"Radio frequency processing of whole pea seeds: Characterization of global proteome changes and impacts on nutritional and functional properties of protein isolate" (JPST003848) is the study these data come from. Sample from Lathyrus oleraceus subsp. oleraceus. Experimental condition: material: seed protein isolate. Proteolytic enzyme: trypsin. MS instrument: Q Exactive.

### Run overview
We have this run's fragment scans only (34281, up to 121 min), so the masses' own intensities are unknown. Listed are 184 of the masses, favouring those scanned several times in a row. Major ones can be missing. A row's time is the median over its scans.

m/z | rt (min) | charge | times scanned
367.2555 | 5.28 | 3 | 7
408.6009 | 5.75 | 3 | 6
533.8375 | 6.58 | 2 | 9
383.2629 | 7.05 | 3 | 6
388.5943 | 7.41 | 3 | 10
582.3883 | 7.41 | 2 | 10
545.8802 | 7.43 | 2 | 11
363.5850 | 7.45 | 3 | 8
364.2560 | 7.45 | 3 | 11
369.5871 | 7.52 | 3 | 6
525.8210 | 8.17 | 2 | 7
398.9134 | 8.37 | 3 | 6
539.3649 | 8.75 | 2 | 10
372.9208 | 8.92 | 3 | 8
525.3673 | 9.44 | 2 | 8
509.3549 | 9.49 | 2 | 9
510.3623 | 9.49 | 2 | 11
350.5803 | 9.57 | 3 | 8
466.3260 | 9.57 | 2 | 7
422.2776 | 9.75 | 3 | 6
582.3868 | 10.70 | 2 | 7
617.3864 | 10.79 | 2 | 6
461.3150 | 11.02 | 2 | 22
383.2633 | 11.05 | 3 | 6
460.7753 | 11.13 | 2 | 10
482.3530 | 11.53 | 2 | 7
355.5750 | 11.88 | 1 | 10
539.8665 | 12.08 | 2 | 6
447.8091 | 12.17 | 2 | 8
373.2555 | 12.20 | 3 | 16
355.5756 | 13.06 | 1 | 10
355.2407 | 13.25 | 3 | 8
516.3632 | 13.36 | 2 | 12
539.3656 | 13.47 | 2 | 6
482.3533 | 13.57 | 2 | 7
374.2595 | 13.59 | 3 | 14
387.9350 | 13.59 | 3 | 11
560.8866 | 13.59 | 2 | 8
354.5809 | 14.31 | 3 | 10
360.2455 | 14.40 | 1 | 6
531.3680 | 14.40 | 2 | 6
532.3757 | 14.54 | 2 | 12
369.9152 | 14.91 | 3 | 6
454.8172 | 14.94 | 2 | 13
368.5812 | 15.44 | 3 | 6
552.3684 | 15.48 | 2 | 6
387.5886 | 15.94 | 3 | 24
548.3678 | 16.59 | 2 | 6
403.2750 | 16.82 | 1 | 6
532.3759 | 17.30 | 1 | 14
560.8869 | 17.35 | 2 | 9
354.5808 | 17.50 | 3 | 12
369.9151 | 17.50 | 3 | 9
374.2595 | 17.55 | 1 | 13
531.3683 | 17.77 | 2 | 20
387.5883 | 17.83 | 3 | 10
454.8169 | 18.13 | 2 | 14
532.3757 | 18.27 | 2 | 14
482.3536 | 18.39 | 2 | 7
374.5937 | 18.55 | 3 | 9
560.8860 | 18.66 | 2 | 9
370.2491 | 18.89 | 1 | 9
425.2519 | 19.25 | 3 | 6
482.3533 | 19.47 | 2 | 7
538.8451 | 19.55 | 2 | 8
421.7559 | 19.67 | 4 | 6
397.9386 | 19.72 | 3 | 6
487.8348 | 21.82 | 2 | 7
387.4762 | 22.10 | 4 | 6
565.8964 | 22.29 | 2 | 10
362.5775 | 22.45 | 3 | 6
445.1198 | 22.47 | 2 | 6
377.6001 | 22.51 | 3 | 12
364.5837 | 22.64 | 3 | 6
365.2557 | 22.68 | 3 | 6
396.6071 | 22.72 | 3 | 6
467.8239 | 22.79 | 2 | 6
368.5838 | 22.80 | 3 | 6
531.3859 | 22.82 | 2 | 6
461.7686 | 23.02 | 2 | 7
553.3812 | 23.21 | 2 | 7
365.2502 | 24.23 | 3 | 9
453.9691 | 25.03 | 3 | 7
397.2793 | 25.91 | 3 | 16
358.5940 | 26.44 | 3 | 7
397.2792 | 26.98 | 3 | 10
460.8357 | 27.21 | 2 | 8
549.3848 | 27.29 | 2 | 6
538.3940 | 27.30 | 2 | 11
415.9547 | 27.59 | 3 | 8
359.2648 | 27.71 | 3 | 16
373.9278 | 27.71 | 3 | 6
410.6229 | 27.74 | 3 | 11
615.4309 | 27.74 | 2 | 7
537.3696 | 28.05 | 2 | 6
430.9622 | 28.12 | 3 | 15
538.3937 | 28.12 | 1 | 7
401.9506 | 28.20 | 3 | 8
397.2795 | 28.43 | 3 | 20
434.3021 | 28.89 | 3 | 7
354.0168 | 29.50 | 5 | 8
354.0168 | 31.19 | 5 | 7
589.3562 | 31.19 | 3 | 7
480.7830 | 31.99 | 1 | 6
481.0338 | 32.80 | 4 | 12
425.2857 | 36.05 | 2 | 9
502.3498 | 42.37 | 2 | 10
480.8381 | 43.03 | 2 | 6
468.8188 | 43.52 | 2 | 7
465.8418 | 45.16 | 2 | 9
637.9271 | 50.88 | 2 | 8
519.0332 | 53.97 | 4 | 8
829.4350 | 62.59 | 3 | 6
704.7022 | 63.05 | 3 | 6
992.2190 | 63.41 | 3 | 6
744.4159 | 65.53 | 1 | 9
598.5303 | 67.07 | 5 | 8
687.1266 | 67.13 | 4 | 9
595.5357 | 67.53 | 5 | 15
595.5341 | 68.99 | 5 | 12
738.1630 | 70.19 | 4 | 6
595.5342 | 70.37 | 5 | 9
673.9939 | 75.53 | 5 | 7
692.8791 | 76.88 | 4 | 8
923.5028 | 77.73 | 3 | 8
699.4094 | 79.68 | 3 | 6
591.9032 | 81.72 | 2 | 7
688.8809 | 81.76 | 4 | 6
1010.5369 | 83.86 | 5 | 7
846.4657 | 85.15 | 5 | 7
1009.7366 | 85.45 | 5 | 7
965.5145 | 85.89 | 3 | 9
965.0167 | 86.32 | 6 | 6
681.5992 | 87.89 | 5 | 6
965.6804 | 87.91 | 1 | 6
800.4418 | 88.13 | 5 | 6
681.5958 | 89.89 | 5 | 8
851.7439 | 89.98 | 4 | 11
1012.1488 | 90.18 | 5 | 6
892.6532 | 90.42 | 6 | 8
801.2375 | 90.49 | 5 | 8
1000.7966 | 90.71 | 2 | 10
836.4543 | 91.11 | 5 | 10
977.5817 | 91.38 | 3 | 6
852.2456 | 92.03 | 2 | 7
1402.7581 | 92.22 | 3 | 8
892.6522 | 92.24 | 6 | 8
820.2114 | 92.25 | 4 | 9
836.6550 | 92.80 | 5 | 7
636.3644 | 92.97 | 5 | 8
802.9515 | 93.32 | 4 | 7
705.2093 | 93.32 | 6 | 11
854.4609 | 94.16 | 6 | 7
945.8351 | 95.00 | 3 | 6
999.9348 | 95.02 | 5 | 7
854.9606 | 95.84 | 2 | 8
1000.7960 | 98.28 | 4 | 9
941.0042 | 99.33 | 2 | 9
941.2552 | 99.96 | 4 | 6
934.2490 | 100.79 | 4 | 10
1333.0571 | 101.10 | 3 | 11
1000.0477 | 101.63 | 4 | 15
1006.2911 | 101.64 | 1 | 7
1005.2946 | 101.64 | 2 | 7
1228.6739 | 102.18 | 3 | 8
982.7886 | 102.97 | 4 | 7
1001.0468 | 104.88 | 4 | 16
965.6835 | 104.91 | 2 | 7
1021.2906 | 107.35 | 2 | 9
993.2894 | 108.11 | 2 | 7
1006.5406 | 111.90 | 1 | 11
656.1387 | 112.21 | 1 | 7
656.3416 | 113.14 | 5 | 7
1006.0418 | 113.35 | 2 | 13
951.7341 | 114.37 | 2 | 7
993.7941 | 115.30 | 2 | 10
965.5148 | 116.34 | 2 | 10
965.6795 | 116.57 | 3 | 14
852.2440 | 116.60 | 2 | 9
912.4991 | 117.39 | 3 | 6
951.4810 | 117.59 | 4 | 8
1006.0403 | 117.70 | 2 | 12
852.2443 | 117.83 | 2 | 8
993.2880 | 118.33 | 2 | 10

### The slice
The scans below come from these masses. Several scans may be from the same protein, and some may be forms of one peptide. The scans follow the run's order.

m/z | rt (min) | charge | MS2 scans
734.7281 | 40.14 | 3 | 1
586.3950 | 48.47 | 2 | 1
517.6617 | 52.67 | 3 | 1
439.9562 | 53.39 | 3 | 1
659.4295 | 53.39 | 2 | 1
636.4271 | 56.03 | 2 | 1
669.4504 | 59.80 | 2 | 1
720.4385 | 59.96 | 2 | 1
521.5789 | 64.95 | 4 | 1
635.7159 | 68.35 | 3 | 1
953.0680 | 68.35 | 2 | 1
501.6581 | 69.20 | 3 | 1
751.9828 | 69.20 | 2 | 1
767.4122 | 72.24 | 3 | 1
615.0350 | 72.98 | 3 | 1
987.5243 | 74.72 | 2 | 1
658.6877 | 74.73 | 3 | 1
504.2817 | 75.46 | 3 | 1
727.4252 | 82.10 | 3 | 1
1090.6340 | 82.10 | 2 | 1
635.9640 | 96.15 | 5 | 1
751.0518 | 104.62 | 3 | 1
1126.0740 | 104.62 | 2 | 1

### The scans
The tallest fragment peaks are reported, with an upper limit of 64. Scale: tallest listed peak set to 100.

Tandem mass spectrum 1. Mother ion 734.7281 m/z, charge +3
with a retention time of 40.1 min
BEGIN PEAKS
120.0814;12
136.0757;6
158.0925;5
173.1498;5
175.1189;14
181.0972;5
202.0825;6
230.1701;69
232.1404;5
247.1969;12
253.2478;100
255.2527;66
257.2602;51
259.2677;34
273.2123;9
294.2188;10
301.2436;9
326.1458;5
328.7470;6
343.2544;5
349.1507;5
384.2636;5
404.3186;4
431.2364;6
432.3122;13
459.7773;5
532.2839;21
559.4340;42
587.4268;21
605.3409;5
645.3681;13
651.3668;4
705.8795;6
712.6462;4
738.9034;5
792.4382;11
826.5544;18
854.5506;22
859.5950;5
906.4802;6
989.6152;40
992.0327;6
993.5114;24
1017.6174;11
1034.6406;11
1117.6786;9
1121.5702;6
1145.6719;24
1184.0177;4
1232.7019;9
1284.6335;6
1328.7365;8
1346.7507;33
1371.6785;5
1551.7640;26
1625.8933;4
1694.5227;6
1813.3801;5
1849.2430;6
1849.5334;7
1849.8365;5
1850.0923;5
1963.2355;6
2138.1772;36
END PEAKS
Call: (tmt)-K(tmt)PM(ox)SYQSNFITAQGR (near certain, 99%)
Interpreted peaks:
- immonium F, 120.0814
- immonium Y, 136.0757
- y1-NH3+, 158.0925
- y1+, 175.1189
- tag ion, 230.1701
- y2+, 232.1404
- b1++, 294.2188
- int(SNF), 349.1507
- y4+, 431.2364
- b4++, 459.7773
- y5+, 532.2839
- a1+, 559.4340
- b1+, 587.4268
- b6++, 605.3409
- y6+, 645.3681
- b8++, 705.8795
- y7+, 792.4382
- b4-CH4SO+, 854.5506
- y8+, 906.4802
- y9+, 993.5114
- b5-CH4SO+, 1017.6174
- y10+, 1121.5702
- b6-CH4SO+, 1145.6719
- b7-CH4SO+, 1232.7019
- y11+, 1284.6335
- b8-CH4SO+, 1346.7507
- y14-CH4SO+, 1551.7640

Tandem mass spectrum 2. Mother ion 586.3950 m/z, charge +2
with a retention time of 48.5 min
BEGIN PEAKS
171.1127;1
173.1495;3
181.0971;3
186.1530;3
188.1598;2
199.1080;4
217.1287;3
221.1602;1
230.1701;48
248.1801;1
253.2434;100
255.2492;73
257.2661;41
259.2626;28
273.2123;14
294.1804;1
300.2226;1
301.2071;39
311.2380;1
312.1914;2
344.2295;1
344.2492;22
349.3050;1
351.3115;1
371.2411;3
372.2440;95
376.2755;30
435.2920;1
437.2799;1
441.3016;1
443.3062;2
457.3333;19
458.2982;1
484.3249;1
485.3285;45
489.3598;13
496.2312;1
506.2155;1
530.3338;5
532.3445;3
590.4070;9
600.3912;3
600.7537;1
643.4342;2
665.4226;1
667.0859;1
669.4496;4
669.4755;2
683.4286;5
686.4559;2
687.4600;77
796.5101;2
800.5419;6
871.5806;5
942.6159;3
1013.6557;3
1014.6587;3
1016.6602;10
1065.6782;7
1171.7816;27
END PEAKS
Call: (tmt)-AAIPTIK(tmt) (near certain, 99%)
Interpreted peaks:
- int(PT-CO), 171.1127
- int(PT-H2O), 181.0971
- int(PT), 199.1080
- tag ion, 230.1701
- a1+, 273.2123
- int(IPT-H2O), 294.1804
- b1+, 301.2071
- int(IPT), 312.1914
- y4++, 344.2295
- a2+, 344.2492
- b2+, 372.2440
- y1+, 376.2755
- a3+, 457.3333
- b3+, 485.3285
- y2+, 489.3598
- y3+, 590.4070
- b5-H2O+, 665.4226
- y4-H2O+, 669.4496
- b5+, 683.4286
- y4+, 687.4600
- b6+, 796.5101
- y5+, 800.5419
- y6+, 871.5806
- precursor+, 1171.7816

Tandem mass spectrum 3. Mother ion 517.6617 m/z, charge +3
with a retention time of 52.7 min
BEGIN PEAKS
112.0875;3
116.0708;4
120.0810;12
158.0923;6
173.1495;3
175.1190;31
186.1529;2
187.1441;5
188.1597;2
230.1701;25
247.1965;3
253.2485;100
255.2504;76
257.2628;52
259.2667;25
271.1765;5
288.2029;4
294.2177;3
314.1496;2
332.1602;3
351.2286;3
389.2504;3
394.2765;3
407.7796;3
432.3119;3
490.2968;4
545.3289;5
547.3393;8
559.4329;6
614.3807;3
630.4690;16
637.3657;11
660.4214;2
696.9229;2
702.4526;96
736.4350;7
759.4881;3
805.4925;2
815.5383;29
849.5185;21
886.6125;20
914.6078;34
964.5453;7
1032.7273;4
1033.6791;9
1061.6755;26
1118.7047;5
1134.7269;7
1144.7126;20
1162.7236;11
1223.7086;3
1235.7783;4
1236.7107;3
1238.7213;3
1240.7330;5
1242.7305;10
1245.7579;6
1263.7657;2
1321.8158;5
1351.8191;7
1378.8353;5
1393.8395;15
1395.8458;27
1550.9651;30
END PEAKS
Call: (tmt)-K(tmt)DLVFTTIR (near certain, 99%)
Interpreted peaks:
- immonium R-NH3, 112.0875
- immonium F, 120.0810
- y1-NH3+, 158.0923
- y1+, 175.1190
- tag ion, 230.1701
- y2-NH3+, 271.1765
- y2+, 288.2029
- b1++, 294.2177
- y3+, 389.2504
- y4+, 490.2968
- a1+, 559.4329
- y5+, 637.3657
- b2+, 702.4526
- y6+, 736.4350
- b3+, 815.5383
- y7+, 849.5185
- a4+, 886.6125
- b4+, 914.6078
- y8+, 964.5453
- a5+, 1033.6791
- b5+, 1061.6755
- a6+, 1134.7269
- b6-H2O+, 1144.7126
- b6+, 1162.7236
- a7+, 1235.7783
- b7-H2O+, 1245.7579
- b7+, 1263.7657
- precursor+, 1550.9651

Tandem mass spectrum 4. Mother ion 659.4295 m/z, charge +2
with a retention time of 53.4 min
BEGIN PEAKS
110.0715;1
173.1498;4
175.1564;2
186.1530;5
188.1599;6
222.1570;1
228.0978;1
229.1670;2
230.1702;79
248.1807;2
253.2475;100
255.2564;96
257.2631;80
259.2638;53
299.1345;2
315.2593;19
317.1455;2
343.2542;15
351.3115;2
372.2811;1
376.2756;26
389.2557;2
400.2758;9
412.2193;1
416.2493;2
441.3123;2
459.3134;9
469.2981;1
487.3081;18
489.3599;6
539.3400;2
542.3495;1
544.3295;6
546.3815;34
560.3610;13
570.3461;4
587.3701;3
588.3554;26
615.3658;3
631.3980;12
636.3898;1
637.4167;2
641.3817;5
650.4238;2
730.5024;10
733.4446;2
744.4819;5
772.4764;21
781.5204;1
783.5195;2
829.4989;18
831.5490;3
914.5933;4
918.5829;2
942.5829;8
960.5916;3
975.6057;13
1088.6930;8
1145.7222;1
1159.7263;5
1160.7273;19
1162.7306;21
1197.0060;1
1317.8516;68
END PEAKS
Call: (tmt)-LGSTAIGLK(tmt) (near certain, 99%)
Interpreted peaks:
- tag ion, 230.1702
- a1+, 315.2593
- int(GSTA), 317.1455
- b1+, 343.2542
- a2+, 372.2811
- y1+, 376.2756
- b2+, 400.2758
- a3+, 459.3134
- b3-H2O+, 469.2981
- b3+, 487.3081
- y2+, 489.3599
- y3+, 546.3815
- a4+, 560.3610
- b4-H2O+, 570.3461
- b4+, 588.3554
- b5-H2O+, 641.3817
- precursor-H2O++, 650.4238
- y5+, 730.5024
- a6+, 744.4819
- b6+, 772.4764
- b7+, 829.4989
- y6+, 831.5490
- a8+, 914.5933
- y7+, 918.5829
- b8+, 942.5829
- y8+, 975.6057
- precursor+, 1317.8516

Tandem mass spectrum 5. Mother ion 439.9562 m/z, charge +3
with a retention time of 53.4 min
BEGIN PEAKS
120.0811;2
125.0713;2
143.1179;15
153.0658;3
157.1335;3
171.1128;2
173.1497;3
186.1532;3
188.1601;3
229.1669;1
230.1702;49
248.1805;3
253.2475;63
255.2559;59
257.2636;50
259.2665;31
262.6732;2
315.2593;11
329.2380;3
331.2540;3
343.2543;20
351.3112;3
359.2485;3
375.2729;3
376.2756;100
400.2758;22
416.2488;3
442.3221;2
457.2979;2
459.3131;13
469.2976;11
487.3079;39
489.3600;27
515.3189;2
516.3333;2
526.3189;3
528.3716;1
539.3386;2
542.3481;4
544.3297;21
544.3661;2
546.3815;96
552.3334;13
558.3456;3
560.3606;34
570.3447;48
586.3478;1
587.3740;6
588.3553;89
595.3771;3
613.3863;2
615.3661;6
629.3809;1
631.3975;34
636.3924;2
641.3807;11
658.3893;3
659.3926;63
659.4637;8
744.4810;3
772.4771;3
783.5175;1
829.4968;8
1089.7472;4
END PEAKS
Same neutral mass as scan 4, at another charge and at about the same time. Recurring here: that scan's b2+, b3+, b4+, b6+, b7+, y1+, y2+ and y3+.
Call: (tmt)-LGSTAIGLK(tmt) (near certain, 99%)
Interpreted peaks:
- int(IG-CO), 143.1179
- int(IG), 171.1128
- tag ion, 230.1702
- a1+, 315.2593
- b1+, 343.2543
- y1-NH3+, 359.2485
- y1+, 376.2756
- b2+, 400.2758
- a3+, 459.3131
- b3-H2O+, 469.2976
- b3+, 487.3079
- y2+, 489.3600
- y3-H2O+, 528.3716
- y3+, 546.3815
- a4+, 560.3606
- b4-H2O+, 570.3447
- b4+, 588.3553
- a5+, 631.3975
- b5-H2O+, 641.3807
- b5+, 659.3926
- y4+, 659.4637
- a6+, 744.4810
- b6+, 772.4771
- b7+, 829.4968

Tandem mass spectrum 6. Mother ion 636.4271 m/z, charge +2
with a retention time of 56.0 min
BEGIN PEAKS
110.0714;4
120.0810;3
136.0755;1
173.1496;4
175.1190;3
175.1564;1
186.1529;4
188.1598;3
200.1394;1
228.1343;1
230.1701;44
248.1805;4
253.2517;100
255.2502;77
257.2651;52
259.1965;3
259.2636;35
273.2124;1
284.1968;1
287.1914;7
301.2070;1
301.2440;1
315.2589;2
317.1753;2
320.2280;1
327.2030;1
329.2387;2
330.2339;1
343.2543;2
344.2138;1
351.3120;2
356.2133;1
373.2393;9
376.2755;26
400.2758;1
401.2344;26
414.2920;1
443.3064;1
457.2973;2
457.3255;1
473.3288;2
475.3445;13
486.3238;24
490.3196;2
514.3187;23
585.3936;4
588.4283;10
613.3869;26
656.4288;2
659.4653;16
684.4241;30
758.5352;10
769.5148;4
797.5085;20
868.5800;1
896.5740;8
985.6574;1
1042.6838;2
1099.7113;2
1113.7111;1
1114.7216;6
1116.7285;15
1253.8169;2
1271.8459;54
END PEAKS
Call: (tmt)-GNIVALVK(tmt) (near certain, 99%)
Interpreted peaks:
- tag ion, 230.1701
- a1+, 259.1965
- int(IVA), 284.1968
- b1+, 287.1914
- int(NIV), 327.2030
- y4++, 330.2339
- a2+, 373.2393
- y1+, 376.2755
- b2+, 401.2344
- y2+, 475.3445
- a3+, 486.3238
- b3+, 514.3187
- a4+, 585.3936
- y3+, 588.4283
- b4+, 613.3869
- a5+, 656.4288
- y4+, 659.4653
- b5+, 684.4241
- y5+, 758.5352
- a6+, 769.5148
- b6+, 797.5085
- a7+, 868.5800
- b7+, 896.5740
- y7+, 985.6574
- precursor+, 1271.8459

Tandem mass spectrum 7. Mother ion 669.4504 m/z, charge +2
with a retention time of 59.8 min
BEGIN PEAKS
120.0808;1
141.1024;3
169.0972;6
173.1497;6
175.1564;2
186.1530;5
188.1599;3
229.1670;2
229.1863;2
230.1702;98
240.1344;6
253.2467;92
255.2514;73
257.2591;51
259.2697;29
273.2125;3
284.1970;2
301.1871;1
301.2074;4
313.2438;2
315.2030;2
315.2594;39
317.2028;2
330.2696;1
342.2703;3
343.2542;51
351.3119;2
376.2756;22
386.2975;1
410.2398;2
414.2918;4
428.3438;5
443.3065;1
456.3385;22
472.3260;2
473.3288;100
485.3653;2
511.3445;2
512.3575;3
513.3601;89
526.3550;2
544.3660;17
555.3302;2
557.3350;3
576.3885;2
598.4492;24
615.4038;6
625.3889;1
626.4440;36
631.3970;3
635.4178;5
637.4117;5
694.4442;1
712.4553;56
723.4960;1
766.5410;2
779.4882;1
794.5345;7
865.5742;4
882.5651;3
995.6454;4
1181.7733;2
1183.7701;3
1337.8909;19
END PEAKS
Call: (tmt)-IIGIPAAPK(tmt) (near certain, 99%)
Interpreted peaks:
- int(PA-CO), 141.1024
- int(PA), 169.0972
- tag ion, 230.1702
- int(PAA), 240.1344
- int(IGI), 284.1970
- a1+, 315.2594
- b1+, 343.2542
- y1+, 376.2756
- a2+, 428.3438
- b2+, 456.3385
- y2+, 473.3288
- a3+, 485.3653
- b3+, 513.3601
- y3-H2O+, 526.3550
- y3+, 544.3660
- a4+, 598.4492
- y4+, 615.4038
- b4+, 626.4440
- y5+, 712.4553
- b5+, 723.4960
- a6+, 766.5410
- b6+, 794.5345
- b7+, 865.5742
- y7+, 882.5651
- y8+, 995.6454
- precursor+, 1337.8909

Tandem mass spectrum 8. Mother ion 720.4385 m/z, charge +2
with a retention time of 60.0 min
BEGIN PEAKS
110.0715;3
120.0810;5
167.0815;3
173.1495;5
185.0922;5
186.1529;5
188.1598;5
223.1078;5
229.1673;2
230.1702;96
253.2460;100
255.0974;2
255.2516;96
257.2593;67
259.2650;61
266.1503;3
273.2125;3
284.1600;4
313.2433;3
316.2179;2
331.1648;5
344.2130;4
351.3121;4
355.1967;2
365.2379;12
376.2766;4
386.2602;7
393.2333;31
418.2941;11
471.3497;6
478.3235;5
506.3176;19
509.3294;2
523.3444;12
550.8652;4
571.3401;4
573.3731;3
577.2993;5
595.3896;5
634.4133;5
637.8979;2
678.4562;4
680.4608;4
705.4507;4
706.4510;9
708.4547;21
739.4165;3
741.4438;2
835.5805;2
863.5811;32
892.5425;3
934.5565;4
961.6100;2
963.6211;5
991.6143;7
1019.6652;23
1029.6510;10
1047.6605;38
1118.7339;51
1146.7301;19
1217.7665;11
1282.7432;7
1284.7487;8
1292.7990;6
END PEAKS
Call: (tmt)-YLK(tmt)PSVAGF (near certain, 99%)
Interpreted peaks:
- immonium F, 120.0810
- y2+, 223.1078
- tag ion, 230.1702
- int(PSV-H2O), 266.1503
- int(PSV), 284.1600
- int(PSVA), 355.1967
- a1+, 365.2379
- b1+, 393.2333
- a2+, 478.3235
- b2+, 506.3176
- y6+, 577.2993
- b8++, 637.8979
- a3+, 835.5805
- b3+, 863.5811
- y7+, 934.5565
- a5+, 1019.6652
- b5-H2O+, 1029.6510
- b5+, 1047.6605
- a6+, 1118.7339
- b6+, 1146.7301
- b7+, 1217.7665

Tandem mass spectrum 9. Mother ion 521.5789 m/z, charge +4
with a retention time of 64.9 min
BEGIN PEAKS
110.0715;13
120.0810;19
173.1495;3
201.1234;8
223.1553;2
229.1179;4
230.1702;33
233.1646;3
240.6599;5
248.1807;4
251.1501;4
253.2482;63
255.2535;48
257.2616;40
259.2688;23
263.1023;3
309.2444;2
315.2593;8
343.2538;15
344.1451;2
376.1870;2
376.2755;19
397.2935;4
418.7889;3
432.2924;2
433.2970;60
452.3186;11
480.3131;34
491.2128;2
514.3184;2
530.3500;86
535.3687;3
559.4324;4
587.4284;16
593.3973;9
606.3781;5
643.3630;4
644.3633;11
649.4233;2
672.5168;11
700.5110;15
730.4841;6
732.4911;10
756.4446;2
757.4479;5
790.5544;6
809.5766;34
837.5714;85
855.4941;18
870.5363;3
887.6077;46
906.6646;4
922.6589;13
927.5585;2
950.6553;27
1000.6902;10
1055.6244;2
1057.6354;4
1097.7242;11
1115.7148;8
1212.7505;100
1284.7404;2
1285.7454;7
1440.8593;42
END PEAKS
Call: (tmt)-K(tmt)IHLFDIDIPGK(tmt) (near certain, 99%)
Interpreted peaks:
- immonium H, 110.0715
- immonium F, 120.0810
- int(DI-CO), 201.1234
- int(IH-CO), 223.1553
- int(DI), 229.1179
- tag ion, 230.1702
- int(IH), 251.1501
- int(FD), 263.1023
- int(DID), 344.1451
- int(LFD), 376.1870
- y1+, 376.2755
- y2+, 433.2970
- int(FDID), 491.2128
- y3+, 530.3500
- a1+, 559.4324
- b1+, 587.4284
- a2+, 672.5168
- b2+, 700.5110
- a3+, 809.5766
- b3+, 837.5714
- a4+, 922.6589
- b4+, 950.6553
- b5+, 1097.7242
- b6+, 1212.7505
- b8+, 1440.8593

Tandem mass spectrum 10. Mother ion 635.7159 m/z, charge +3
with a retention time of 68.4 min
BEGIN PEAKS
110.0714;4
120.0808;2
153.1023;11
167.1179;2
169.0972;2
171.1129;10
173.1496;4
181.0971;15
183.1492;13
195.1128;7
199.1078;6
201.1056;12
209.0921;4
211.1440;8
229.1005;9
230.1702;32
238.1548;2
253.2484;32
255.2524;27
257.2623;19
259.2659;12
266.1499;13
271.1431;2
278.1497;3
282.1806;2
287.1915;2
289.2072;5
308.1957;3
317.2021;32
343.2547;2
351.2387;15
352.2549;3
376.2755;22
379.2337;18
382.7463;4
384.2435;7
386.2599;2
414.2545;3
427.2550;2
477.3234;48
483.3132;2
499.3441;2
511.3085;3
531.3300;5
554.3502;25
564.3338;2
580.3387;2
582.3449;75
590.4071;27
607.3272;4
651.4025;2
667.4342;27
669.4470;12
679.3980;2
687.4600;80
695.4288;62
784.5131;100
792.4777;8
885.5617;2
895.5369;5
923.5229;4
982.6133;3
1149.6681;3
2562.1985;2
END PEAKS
Call: (tmt)-SPPAIPMPTPPLTK(tmt) (near certain, 99%)
Interpreted peaks:
- int(PP-CO), 167.1179
- int(PA), 169.0972
- int(PT-CO), 171.1129
- int(PT-H2O), 181.0971
- int(IP-CO), 183.1492
- int(PP), 195.1128
- int(PT), 199.1078
- int(PM-CO), 201.1056
- int(IP), 211.1440
- int(PM), 229.1005
- tag ion, 230.1702
- int(PPA), 266.1499
- int(PAI), 282.1806
- y3-NH3++, 287.1915
- a1+, 289.2072
- int(PPL), 308.1957
- b1+, 317.2021
- y1+, 376.2755
- int(PPAI), 379.2337
- y5-NH3++, 384.2435
- a2+, 386.2599
- b2+, 414.2545
- y2+, 477.3234
- a3+, 483.3132
- b3+, 511.3085
- a4+, 554.3502
- b4-H2O+, 564.3338
- b4+, 582.3449
- y3+, 590.4071
- int(PPAIPM), 607.3272
- a5+, 667.4342
- y4-H2O+, 669.4470
- y4+, 687.4600
- b5+, 695.4288
- y5+, 784.5131
- b6+, 792.4777
- y6+, 885.5617
- b7+, 923.5229
- y7+, 982.6133

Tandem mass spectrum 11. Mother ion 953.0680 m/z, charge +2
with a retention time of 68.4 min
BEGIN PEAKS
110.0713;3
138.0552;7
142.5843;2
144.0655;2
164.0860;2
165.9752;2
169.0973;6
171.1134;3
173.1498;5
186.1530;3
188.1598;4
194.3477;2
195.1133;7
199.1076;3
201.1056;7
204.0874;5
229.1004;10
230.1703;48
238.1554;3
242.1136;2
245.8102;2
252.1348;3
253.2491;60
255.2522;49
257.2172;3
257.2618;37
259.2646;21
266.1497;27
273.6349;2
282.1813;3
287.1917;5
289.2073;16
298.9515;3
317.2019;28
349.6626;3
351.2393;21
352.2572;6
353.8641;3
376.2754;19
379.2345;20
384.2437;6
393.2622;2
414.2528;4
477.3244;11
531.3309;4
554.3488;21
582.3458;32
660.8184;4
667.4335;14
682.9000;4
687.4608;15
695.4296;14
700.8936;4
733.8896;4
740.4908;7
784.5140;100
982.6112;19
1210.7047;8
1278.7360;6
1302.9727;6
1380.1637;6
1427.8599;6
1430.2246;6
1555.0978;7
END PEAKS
Same neutral mass as scan 10, at another charge and at about the same time. Shared peaks include that scan's b2+, b4+, b5+, y1+, y2+, y4+, y5+ and y7+.
Call: (tmt)-SPPAIPMPTPPLTK(tmt) (near certain, 99%)
Interpreted peaks:
- tag ion, 230.1703
- int(PPA), 266.1497
- int(PAI), 282.1813
- a1+, 289.2073
- b1+, 317.2019
- y1+, 376.2754
- int(PPAI), 379.2345
- b2+, 414.2528
- y2+, 477.3244
- a4+, 554.3488
- b4+, 582.3458
- a5+, 667.4335
- y4+, 687.4608
- b5+, 695.4296
- y5+, 784.5140
- y7+, 982.6112
- y9+, 1210.7047

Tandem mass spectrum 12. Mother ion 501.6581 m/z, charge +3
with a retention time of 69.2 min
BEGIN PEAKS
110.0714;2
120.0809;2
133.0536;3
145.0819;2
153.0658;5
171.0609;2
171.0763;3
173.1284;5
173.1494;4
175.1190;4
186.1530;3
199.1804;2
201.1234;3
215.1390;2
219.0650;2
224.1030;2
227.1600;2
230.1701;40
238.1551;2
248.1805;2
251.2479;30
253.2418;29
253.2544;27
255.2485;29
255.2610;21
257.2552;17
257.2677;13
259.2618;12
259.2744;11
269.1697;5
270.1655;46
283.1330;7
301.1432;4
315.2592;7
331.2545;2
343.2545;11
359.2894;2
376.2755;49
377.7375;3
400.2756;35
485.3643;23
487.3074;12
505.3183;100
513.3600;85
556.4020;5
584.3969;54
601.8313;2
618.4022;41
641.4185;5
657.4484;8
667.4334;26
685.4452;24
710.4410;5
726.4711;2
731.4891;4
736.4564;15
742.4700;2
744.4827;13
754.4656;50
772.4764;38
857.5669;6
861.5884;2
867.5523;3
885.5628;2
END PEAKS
Call: (tmt)-LGLATSLIEK(tmt) (near certain, 99%)
Interpreted peaks:
- int(SL-CO), 173.1284
- int(SL), 201.1234
- tag ion, 230.1701
- a1+, 315.2592
- b1+, 343.2545
- y1+, 376.2755
- b2+, 400.2756
- a3+, 485.3643
- y2-H2O+, 487.3074
- y2+, 505.3183
- b3+, 513.3600
- a4+, 556.4020
- b4+, 584.3969
- y3+, 618.4022
- a5+, 657.4484
- b5-H2O+, 667.4334
- b5+, 685.4452
- y4+, 731.4891
- a6+, 744.4827
- b6-H2O+, 754.4656
- b6+, 772.4764
- a7+, 857.5669
- b7-H2O+, 867.5523
- b7+, 885.5628

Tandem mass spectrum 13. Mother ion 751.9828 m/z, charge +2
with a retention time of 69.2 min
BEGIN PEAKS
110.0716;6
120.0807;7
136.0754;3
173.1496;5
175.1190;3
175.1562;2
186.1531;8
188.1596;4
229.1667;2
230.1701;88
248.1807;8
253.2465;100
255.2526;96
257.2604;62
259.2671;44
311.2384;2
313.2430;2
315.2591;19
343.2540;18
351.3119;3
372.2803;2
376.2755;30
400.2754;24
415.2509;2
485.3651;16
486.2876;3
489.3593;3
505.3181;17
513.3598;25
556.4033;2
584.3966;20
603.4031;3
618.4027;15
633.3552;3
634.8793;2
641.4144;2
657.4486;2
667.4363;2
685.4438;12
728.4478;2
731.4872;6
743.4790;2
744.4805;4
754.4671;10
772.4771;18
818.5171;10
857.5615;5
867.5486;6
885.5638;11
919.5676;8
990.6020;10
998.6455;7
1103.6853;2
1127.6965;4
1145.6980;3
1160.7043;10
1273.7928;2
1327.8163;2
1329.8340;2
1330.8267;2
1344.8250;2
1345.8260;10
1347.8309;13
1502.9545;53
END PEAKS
The same neutral mass as scan 12, at another charge and at about the same time. Recurring here: scan 12's b4+, b5+, b6+, b7+, y1+, y2+, y3+ and y4+.
Call: (tmt)-LGLATSLIEK(tmt) (near certain, 99%)
Interpreted peaks:
- tag ion, 230.1701
- a1+, 315.2591
- b1+, 343.2540
- a2+, 372.2803
- y1+, 376.2755
- b2+, 400.2754
- a3+, 485.3651
- y2+, 505.3181
- b3+, 513.3598
- a4+, 556.4033
- b4+, 584.3966
- y3+, 618.4027
- a5+, 657.4486
- b5-H2O+, 667.4363
- b5+, 685.4438
- y4+, 731.4872
- a6+, 744.4805
- b6-H2O+, 754.4671
- b6+, 772.4771
- y5+, 818.5171
- a7+, 857.5615
- b7-H2O+, 867.5486
- b7+, 885.5638
- y6+, 919.5676
- y7+, 990.6020
- b8+, 998.6455
- y8+, 1103.6853
- b9+, 1127.6965
- y9+, 1160.7043
- precursor+, 1502.9545

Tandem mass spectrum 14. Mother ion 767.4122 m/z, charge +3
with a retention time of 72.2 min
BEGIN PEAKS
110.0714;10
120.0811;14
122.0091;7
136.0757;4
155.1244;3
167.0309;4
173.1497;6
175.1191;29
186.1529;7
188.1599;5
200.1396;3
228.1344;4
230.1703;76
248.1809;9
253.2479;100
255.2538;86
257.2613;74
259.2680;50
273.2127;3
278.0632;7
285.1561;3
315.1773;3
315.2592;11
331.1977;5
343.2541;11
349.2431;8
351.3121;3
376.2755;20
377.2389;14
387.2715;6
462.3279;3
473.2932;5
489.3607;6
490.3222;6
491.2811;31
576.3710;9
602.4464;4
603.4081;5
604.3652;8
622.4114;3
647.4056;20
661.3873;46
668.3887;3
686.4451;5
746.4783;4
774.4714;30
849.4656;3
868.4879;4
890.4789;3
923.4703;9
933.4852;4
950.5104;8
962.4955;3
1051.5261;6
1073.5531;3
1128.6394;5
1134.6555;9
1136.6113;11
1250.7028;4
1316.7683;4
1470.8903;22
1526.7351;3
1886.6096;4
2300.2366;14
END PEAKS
Call: [+229.1629]-FNIGLC[+45.9877]QLSVTSDK[+229.1629]DR (very likely, 90%)
Interpreted peaks:
- immonium F, 120.0811
- y1+, 175.1191
- tag ion, 230.1703
- int(NIG), 285.1561
- a1+, 349.2431
- b1+, 377.2389
- b2+, 491.2811
- a3+, 576.3710
- b3+, 604.3652
- y3+, 647.4056
- b4+, 661.3873
- a5+, 746.4783
- b5+, 774.4714
- y5+, 849.4656
- b6+, 923.4703
- y6-NH3+, 933.4852
- y6+, 950.5104
- y15++, 962.4955
- b7+, 1051.5261
- y8+, 1136.6113

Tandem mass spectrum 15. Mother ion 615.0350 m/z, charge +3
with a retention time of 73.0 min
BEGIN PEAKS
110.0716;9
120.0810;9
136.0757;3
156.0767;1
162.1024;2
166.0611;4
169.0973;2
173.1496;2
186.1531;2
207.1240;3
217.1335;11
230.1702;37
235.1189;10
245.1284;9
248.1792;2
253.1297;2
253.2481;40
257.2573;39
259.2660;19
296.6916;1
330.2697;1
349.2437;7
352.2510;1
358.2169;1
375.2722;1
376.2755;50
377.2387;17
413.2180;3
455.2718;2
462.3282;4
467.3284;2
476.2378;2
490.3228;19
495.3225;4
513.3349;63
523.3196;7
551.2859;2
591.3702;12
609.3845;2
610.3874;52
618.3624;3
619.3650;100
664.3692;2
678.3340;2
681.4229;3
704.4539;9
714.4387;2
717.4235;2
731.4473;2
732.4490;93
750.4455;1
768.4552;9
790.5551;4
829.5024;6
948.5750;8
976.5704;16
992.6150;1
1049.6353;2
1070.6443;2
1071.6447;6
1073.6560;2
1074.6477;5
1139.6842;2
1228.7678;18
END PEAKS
Call: (tmt)-FLELPFVSAPHK(tmt) (near certain, 99%)
Interpreted peaks:
- immonium H, 110.0716
- immonium F, 120.0810
- int(AP), 169.0973
- int(PH-CO), 207.1240
- int(PF-CO), 217.1335
- tag ion, 230.1702
- int(PH), 235.1189
- int(PF), 245.1284
- a1+, 349.2437
- y1+, 376.2755
- b1+, 377.2387
- a2+, 462.3282
- b2+, 490.3228
- y2-H2O+, 495.3225
- y2+, 513.3349
- a3+, 591.3702
- y3+, 610.3874
- b3+, 619.3650
- y4+, 681.4229
- a4+, 704.4539
- b4-H2O+, 714.4387
- b4+, 732.4490
- y5-H2O+, 750.4455
- y5+, 768.4552
- b5+, 829.5024
- a6+, 948.5750
- b6+, 976.5704

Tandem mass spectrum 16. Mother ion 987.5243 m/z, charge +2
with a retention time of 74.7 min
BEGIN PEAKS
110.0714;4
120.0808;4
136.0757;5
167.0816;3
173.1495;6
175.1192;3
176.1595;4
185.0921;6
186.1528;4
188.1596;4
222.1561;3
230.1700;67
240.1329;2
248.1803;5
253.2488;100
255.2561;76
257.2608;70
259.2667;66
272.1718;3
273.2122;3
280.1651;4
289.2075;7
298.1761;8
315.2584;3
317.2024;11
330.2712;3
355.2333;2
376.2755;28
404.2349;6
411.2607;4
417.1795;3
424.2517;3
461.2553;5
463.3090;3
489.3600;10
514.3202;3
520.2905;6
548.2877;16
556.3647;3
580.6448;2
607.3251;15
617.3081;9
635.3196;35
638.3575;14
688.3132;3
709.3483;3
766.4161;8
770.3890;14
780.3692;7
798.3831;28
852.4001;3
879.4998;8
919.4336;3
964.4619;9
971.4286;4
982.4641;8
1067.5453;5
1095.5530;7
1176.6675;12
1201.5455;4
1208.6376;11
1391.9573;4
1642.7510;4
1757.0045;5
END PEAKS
Call: [+229.1629]-SSGSSYPSLLQC[+45.9877]LK[+229.1629] (very likely, 90%)
Interpreted peaks:
- immonium Y, 136.0757
- tag ion, 230.1700
- int(PSL-H2O), 280.1651
- a1+, 289.2075
- int(PSL), 298.1761
- b1+, 317.2024
- int(LLQ), 355.2333
- y1+, 376.2755
- b2+, 404.2349
- int(PSLL), 411.2607
- b3+, 461.2553
- y2+, 489.3600
- a4+, 520.2905
- b4+, 548.2877
- a5+, 607.3251
- b5-H2O+, 617.3081
- b5+, 635.3196
- y3+, 638.3575
- int(PSLLQC[+45.9877]), 688.3132
- y4+, 766.4161
- a6+, 770.3890
- b6-H2O+, 780.3692
- b6+, 798.3831
- y5+, 879.4998
- b8-H2O+, 964.4619
- b8+, 982.4641
- b9+, 1095.5530
- y8+, 1176.6675
- b10+, 1208.6376

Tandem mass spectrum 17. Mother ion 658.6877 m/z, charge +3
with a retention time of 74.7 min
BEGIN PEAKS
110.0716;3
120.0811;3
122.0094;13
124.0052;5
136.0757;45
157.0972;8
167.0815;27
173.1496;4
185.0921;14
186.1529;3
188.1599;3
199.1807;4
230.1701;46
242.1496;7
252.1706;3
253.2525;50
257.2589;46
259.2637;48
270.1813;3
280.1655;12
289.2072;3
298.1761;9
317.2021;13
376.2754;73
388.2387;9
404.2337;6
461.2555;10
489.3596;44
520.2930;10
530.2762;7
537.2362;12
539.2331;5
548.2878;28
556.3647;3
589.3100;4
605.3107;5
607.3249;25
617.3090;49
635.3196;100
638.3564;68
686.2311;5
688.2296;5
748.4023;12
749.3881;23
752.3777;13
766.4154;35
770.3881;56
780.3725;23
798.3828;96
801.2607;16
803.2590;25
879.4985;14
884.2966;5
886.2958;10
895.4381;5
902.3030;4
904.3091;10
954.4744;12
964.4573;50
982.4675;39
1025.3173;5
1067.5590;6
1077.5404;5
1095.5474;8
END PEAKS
Same neutral mass as scan 16, in a different charge state and at about the same time. The peaks in common include that scan's b6+, b8+, b9+, y1+, y2+, y3+, y4+ and y5+.
Call: [+229.1629]-SSGSSYPSLLQC[+45.9877]LK[+229.1629] (very likely, 90%)
Interpreted peaks:
- immonium Y, 136.0757
- int(PS-CO), 157.0972
- int(PS-H2O), 167.0815
- int(PS), 185.0921
- tag ion, 230.1701
- int(LQ), 242.1496
- int(PSL-H2O), 280.1655
- a1+, 289.2072
- int(PSL), 298.1761
- b1+, 317.2021
- y1+, 376.2754
- b2+, 404.2337
- b3+, 461.2555
- y2+, 489.3596
- a4+, 520.2930
- b4-H2O+, 530.2762
- b4+, 548.2878
- a5+, 607.3249
- b5-H2O+, 617.3090
- b5+, 635.3196
- y3+, 638.3564
- y11-H2O++, 748.4023
- y4-NH3+, 749.3881
- y4+, 766.4154
- a6+, 770.3881
- b6-H2O+, 780.3725
- b6+, 798.3828
- y5+, 879.4985
- b7+, 895.4381
- a8+, 954.4744
- b8-H2O+, 964.4573
- b8+, 982.4675
- a9+, 1067.5590
- b9-H2O+, 1077.5404
- b9+, 1095.5474

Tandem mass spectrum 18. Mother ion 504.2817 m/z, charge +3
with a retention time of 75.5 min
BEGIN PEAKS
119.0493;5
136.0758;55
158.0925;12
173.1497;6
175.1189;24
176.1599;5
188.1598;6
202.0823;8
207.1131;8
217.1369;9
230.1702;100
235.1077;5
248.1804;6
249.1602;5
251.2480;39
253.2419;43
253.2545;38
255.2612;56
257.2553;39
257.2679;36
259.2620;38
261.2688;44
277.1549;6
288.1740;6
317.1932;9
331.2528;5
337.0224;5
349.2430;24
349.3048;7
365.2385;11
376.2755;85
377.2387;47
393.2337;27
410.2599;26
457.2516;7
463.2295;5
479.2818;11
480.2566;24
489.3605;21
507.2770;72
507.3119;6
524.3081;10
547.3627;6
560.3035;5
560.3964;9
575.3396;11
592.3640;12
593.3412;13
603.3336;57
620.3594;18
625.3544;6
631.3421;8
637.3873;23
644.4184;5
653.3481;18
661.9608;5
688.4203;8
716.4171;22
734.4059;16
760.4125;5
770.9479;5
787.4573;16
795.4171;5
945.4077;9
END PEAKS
Call: (tmt)-FPELAMIYAAR (near certain, 99%)
Interpreted peaks:
- immonium Y, 136.0758
- y1-NH3+, 158.0925
- y1+, 175.1189
- tag ion, 230.1702
- y3+, 317.1932
- a1+, 349.2430
- b1+, 377.2387
- y4-NH3+, 463.2295
- y4+, 480.2566
- a3+, 575.3396
- y5+, 593.3412
- b3+, 603.3336
- a4+, 688.4203
- b4+, 716.4171
- b5+, 787.4573
- y7+, 795.4171

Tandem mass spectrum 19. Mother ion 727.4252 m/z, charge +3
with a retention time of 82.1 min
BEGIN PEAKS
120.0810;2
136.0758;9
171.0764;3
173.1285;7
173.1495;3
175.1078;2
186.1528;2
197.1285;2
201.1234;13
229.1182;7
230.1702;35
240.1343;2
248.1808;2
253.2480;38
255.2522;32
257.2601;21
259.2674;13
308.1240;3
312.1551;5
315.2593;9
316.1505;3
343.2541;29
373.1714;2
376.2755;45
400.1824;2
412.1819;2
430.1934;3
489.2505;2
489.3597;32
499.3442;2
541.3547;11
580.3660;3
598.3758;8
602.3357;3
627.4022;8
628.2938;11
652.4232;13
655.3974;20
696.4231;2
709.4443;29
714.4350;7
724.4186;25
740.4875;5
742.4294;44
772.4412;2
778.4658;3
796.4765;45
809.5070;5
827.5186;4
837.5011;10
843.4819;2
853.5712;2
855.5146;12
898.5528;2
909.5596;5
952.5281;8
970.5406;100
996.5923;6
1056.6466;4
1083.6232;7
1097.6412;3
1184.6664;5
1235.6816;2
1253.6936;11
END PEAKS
Call: (tmt)-LPTGGSLDITSISGYLK(tmt) (near certain, 99%)
Interpreted peaks:
- immonium Y, 136.0758
- int(SL-CO), 173.1285
- int(SL), 201.1234
- int(LD), 229.1182
- tag ion, 230.1702
- int(SGY), 308.1240
- a1+, 315.2593
- int(SLD), 316.1505
- b1+, 343.2541
- int(GSLD), 373.1714
- y1+, 376.2755
- int(PTGGS), 400.1824
- y2+, 489.3597
- b3+, 541.3547
- b4-H2O+, 580.3660
- b4+, 598.3758
- a5+, 627.4022
- y3+, 652.4232
- b5+, 655.3974
- y4+, 709.4443
- a6+, 714.4350
- b6-H2O+, 724.4186
- b6+, 742.4294
- y5-H2O+, 778.4658
- y5+, 796.4765
- a7+, 827.5186
- b7-H2O+, 837.5011
- b7+, 855.5146
- y6+, 909.5596
- b8-H2O+, 952.5281
- b8+, 970.5406
- y7+, 996.5923
- b9+, 1083.6232
- y8+, 1097.6412
- b10+, 1184.6664
- b11-H2O+, 1253.6936

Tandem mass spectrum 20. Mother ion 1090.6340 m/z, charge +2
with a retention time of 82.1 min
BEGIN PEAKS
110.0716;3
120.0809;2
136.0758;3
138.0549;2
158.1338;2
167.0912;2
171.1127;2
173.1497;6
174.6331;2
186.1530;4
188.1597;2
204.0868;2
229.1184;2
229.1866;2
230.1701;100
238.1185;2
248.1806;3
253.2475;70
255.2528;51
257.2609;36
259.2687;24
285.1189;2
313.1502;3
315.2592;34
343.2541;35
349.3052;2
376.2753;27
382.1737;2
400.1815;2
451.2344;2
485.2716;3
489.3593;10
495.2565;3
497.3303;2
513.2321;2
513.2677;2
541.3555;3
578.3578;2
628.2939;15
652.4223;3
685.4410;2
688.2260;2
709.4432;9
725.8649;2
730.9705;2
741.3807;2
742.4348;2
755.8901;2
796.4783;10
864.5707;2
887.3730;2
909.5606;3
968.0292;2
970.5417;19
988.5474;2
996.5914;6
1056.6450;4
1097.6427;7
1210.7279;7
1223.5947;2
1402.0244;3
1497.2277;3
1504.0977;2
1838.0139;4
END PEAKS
The same neutral mass as scan 19, in a different charge state and at about the same time. Recurring here: that scan's y1+, y2+, y3+, y4+, y5+, y6+, y7+ and y8+.
Call: (tmt)-LPTGGSLDITSISGYLK(tmt) (near certain, 99%)
Interpreted peaks:
- immonium Y, 136.0758
- tag ion, 230.1701
- int(PTGG), 313.1502
- a1+, 315.2592
- b1+, 343.2541
- y1+, 376.2753
- int(PTGGS), 400.1815
- y2+, 489.3593
- int(PTGGSL), 513.2677
- b3+, 541.3555
- y3+, 652.4223
- y4+, 709.4432
- b6+, 742.4348
- y5+, 796.4783
- y6+, 909.5606
- b8+, 970.5417
- y7+, 996.5914
- y8+, 1097.6427
- y9+, 1210.7279
- y16+, 1838.0139

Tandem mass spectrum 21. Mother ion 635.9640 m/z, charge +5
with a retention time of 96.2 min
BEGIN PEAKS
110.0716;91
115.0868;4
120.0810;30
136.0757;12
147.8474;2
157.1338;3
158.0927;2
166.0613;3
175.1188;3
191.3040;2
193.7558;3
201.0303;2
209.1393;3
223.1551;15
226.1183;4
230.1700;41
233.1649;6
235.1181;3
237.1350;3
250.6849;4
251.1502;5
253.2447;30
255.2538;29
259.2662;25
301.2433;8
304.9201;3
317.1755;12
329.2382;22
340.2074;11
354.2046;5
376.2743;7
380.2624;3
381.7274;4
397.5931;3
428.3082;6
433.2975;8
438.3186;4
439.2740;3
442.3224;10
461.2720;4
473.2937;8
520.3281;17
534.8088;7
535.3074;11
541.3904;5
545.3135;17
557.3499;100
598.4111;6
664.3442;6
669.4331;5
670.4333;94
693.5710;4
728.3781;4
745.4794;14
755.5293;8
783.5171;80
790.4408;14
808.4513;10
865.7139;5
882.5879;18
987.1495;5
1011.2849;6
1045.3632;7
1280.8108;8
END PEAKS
Call: unassigned

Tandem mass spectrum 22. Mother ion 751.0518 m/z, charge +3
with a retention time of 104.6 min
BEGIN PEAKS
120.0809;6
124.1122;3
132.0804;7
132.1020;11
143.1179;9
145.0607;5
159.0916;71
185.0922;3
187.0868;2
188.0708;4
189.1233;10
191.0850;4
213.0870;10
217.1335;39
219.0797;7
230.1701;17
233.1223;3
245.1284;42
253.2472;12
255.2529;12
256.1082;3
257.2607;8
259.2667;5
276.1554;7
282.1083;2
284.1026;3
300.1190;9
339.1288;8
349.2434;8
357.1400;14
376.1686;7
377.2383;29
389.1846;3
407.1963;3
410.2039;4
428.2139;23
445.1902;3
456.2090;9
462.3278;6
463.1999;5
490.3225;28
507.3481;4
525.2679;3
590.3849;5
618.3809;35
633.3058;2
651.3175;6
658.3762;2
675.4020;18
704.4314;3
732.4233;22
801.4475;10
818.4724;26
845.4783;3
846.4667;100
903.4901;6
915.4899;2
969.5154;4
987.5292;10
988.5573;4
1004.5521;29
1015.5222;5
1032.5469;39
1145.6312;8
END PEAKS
Call: (tmt)-FLQGGNWIPDSGVPFMSGI (near certain, 99%)
Interpreted peaks:
- immonium F, 120.0809
- y1+, 132.1020
- int(SG), 145.0607
- immonium W, 159.0916
- int(PD-CO), 185.0922
- y2+, 189.1233
- int(MS-CO), 191.0850
- int(PD), 213.0870
- int(PF-CO), 217.1335
- int(MS), 219.0797
- tag ion, 230.1701
- int(PF), 245.1284
- y3+, 276.1554
- int(PDS-H2O), 282.1083
- int(PDS), 300.1190
- a1+, 349.2434
- int(PDSG), 357.1400
- int(PFM), 376.1686
- b1+, 377.2383
- y4-H2O+, 389.1846
- y4+, 407.1963
- int(PDSGV), 456.2090
- a2+, 462.3278
- int(PFMS), 463.1999
- b2+, 490.3225
- a3+, 590.3849
- b3+, 618.3809
- y6-H2O+, 633.3058
- y6+, 651.3175
- b4-NH3+, 658.3762
- b4+, 675.4020
- a5+, 704.4314
- b5+, 732.4233
- a6+, 818.4724
- b6+, 846.4667
- a7+, 1004.5521
- b7-NH3+, 1015.5222
- b7+, 1032.5469
- b8+, 1145.6312

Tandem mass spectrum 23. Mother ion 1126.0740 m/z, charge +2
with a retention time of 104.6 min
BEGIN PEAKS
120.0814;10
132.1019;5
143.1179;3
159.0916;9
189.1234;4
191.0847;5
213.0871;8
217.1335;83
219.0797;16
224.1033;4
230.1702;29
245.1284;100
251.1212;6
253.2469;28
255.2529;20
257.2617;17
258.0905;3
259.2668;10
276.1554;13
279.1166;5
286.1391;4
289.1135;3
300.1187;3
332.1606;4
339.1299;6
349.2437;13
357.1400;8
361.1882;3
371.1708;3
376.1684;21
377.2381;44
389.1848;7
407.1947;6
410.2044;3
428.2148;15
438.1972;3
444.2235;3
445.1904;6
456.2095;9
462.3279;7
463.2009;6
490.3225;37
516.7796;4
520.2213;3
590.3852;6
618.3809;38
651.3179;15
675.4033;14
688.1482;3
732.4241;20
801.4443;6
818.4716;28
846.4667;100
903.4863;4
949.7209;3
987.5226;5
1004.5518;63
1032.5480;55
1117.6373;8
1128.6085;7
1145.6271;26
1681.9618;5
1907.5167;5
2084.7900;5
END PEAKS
Same neutral mass as scan 22, in a different charge state and at about the same time. Shared peaks include that scan's b6+, b7+, b8+, y1+, y2+, y3+, y4+ and y6+.
Call: (tmt)-FLQGGNWIPDSGVPFMSGI (near certain, 99%)
Interpreted peaks:
- immonium F, 120.0814
- y1+, 132.1019
- immonium W, 159.0916
- y2+, 189.1234
- int(MS-CO), 191.0847
- int(PD), 213.0871
- int(PF-CO), 217.1335
- int(MS), 219.0797
- tag ion, 230.1702
- int(PF), 245.1284
- int(FM-CO), 251.1212
- y3+, 276.1554
- int(FM), 279.1166
- int(PDS), 300.1187
- a1+, 349.2437
- int(PDSG), 357.1400
- int(PFM), 376.1684
- b1+, 377.2381
- y4-H2O+, 389.1848
- y4+, 407.1947
- int(PDSGV), 456.2095
- a2+, 462.3279
- int(PFMS), 463.2009
- b2+, 490.3225
- int(PFMSG), 520.2213
- a3+, 590.3852
- b3+, 618.3809
- y6+, 651.3179
- b4+, 675.4033
- b5+, 732.4241
- a6+, 818.4716
- b6+, 846.4667
- a7+, 1004.5518
- b7+, 1032.5480
- a8+, 1117.6373
- b8-NH3+, 1128.6085
- b8+, 1145.6271

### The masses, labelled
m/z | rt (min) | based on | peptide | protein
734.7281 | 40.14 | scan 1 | (tmt)-K(tmt)PM(ox)SYQSNFITAQGR | Pectinesterase (A0A9D4VWF3)
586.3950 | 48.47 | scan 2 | (tmt)-AAIPTIK(tmt) | Phosphoglycerate kinase (A0A9D5BBA5)
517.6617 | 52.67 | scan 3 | (tmt)-K(tmt)DLVFTTIR | Uncharacterized protein (A0A9D4Y8S3)
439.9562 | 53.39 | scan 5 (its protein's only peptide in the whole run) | (tmt)-LGSTAIGLK(tmt) | Proteasome subunit alpha type (A0A9D4WHI6) (rests on one peptide)
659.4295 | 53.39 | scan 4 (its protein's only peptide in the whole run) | (tmt)-LGSTAIGLK(tmt) | Proteasome subunit alpha type (A0A9D4WHI6) (rests on one peptide)
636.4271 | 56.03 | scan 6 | (tmt)-GNIVALVK(tmt) | Inosine-5'-monophosphate dehydrogenase (A0A9D4XX99)
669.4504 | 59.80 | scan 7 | (tmt)-IIGIPAAPK(tmt) | Uncharacterized protein (A0A9D4Y8S3)
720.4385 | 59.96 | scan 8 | (tmt)-YLK(tmt)PSVAGF | Phosphoglycerate kinase (A0A9D5BBA5)
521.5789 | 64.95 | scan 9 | (tmt)-K(tmt)IHLFDIDIPGK(tmt) | Omega-amidase (A0A9D5ADB7)
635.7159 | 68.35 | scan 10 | (tmt)-SPPAIPMPTPPLTK(tmt) | Omega-amidase (A0A9D5ADB7)
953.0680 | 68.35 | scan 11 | (tmt)-SPPAIPMPTPPLTK(tmt) | Omega-amidase (A0A9D5ADB7)
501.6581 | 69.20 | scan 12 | (tmt)-LGLATSLIEK(tmt) | Phosphoglycerate kinase (A0A9D5BBA5)
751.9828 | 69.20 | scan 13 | (tmt)-LGLATSLIEK(tmt) | Phosphoglycerate kinase (A0A9D5BBA5)
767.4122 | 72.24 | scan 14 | [+229.1629]-FNIGLC[+45.9877]QLSVTSDK[+229.1629]DR | Omega-amidase (A0A9D5ADB7)
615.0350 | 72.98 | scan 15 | (tmt)-FLELPFVSAPHK(tmt) | Red chlorophyll catabolite reductase (A0A9D4Y5M4)
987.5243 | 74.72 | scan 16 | [+229.1629]-SSGSSYPSLLQC[+45.9877]LK[+229.1629] | Trypsin (P00761) of Sus scrofa, a contaminant
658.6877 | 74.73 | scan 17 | [+229.1629]-SSGSSYPSLLQC[+45.9877]LK[+229.1629] | Trypsin (P00761) of Sus scrofa, a contaminant
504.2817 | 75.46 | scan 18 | (tmt)-FPELAMIYAAR | Omega-amidase (A0A9D5ADB7)
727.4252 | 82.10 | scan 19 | (tmt)-LPTGGSLDITSISGYLK(tmt) | Red chlorophyll catabolite reductase (A0A9D4Y5M4)
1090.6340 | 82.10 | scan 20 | (tmt)-LPTGGSLDITSISGYLK(tmt) | Red chlorophyll catabolite reductase (A0A9D4Y5M4)
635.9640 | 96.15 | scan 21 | unassigned | -
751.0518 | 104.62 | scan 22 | (tmt)-FLQGGNWIPDSGVPFMSGI | Pectinesterase (A0A9D4VWF3)
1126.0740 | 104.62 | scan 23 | (tmt)-FLQGGNWIPDSGVPFMSGI | Pectinesterase (A0A9D4VWF3)

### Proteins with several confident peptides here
- Scans 1, 22 and 23: 2 peptides of Pectinesterase (KIW84_076417, A0A9D4VWF3). These scans cover residues 347-361 and 472-490 of its 490 residues.
- Scans 2, 8, 12 and 13: 3 peptides of Phosphoglycerate kinase (KIW84_010284, A0A9D5BBA5). These scans cover residues 138-144, 260-268 and 342-351 of its 495 residues.
- Scans 3 and 7: 2 peptides of Uncharacterized protein (KIW84_021645, A0A9D4Y8S3). These scans cover residues 165-173 and 203-211 of its 281 residues.
- Scans 9, 10, 11, 14 and 18: 4 peptides of Omega-amidase (KIW84_051227, A0A9D5ADB7). These scans cover residues 63-92, 190-201 and 236-246 of its 358 residues.
- Scans 15, 19 and 20: 2 peptides of Red chlorophyll catabolite reductase (KIW84_020171, A0A9D4Y5M4). These scans cover residues 57-68 and 132-148 of its 322 residues.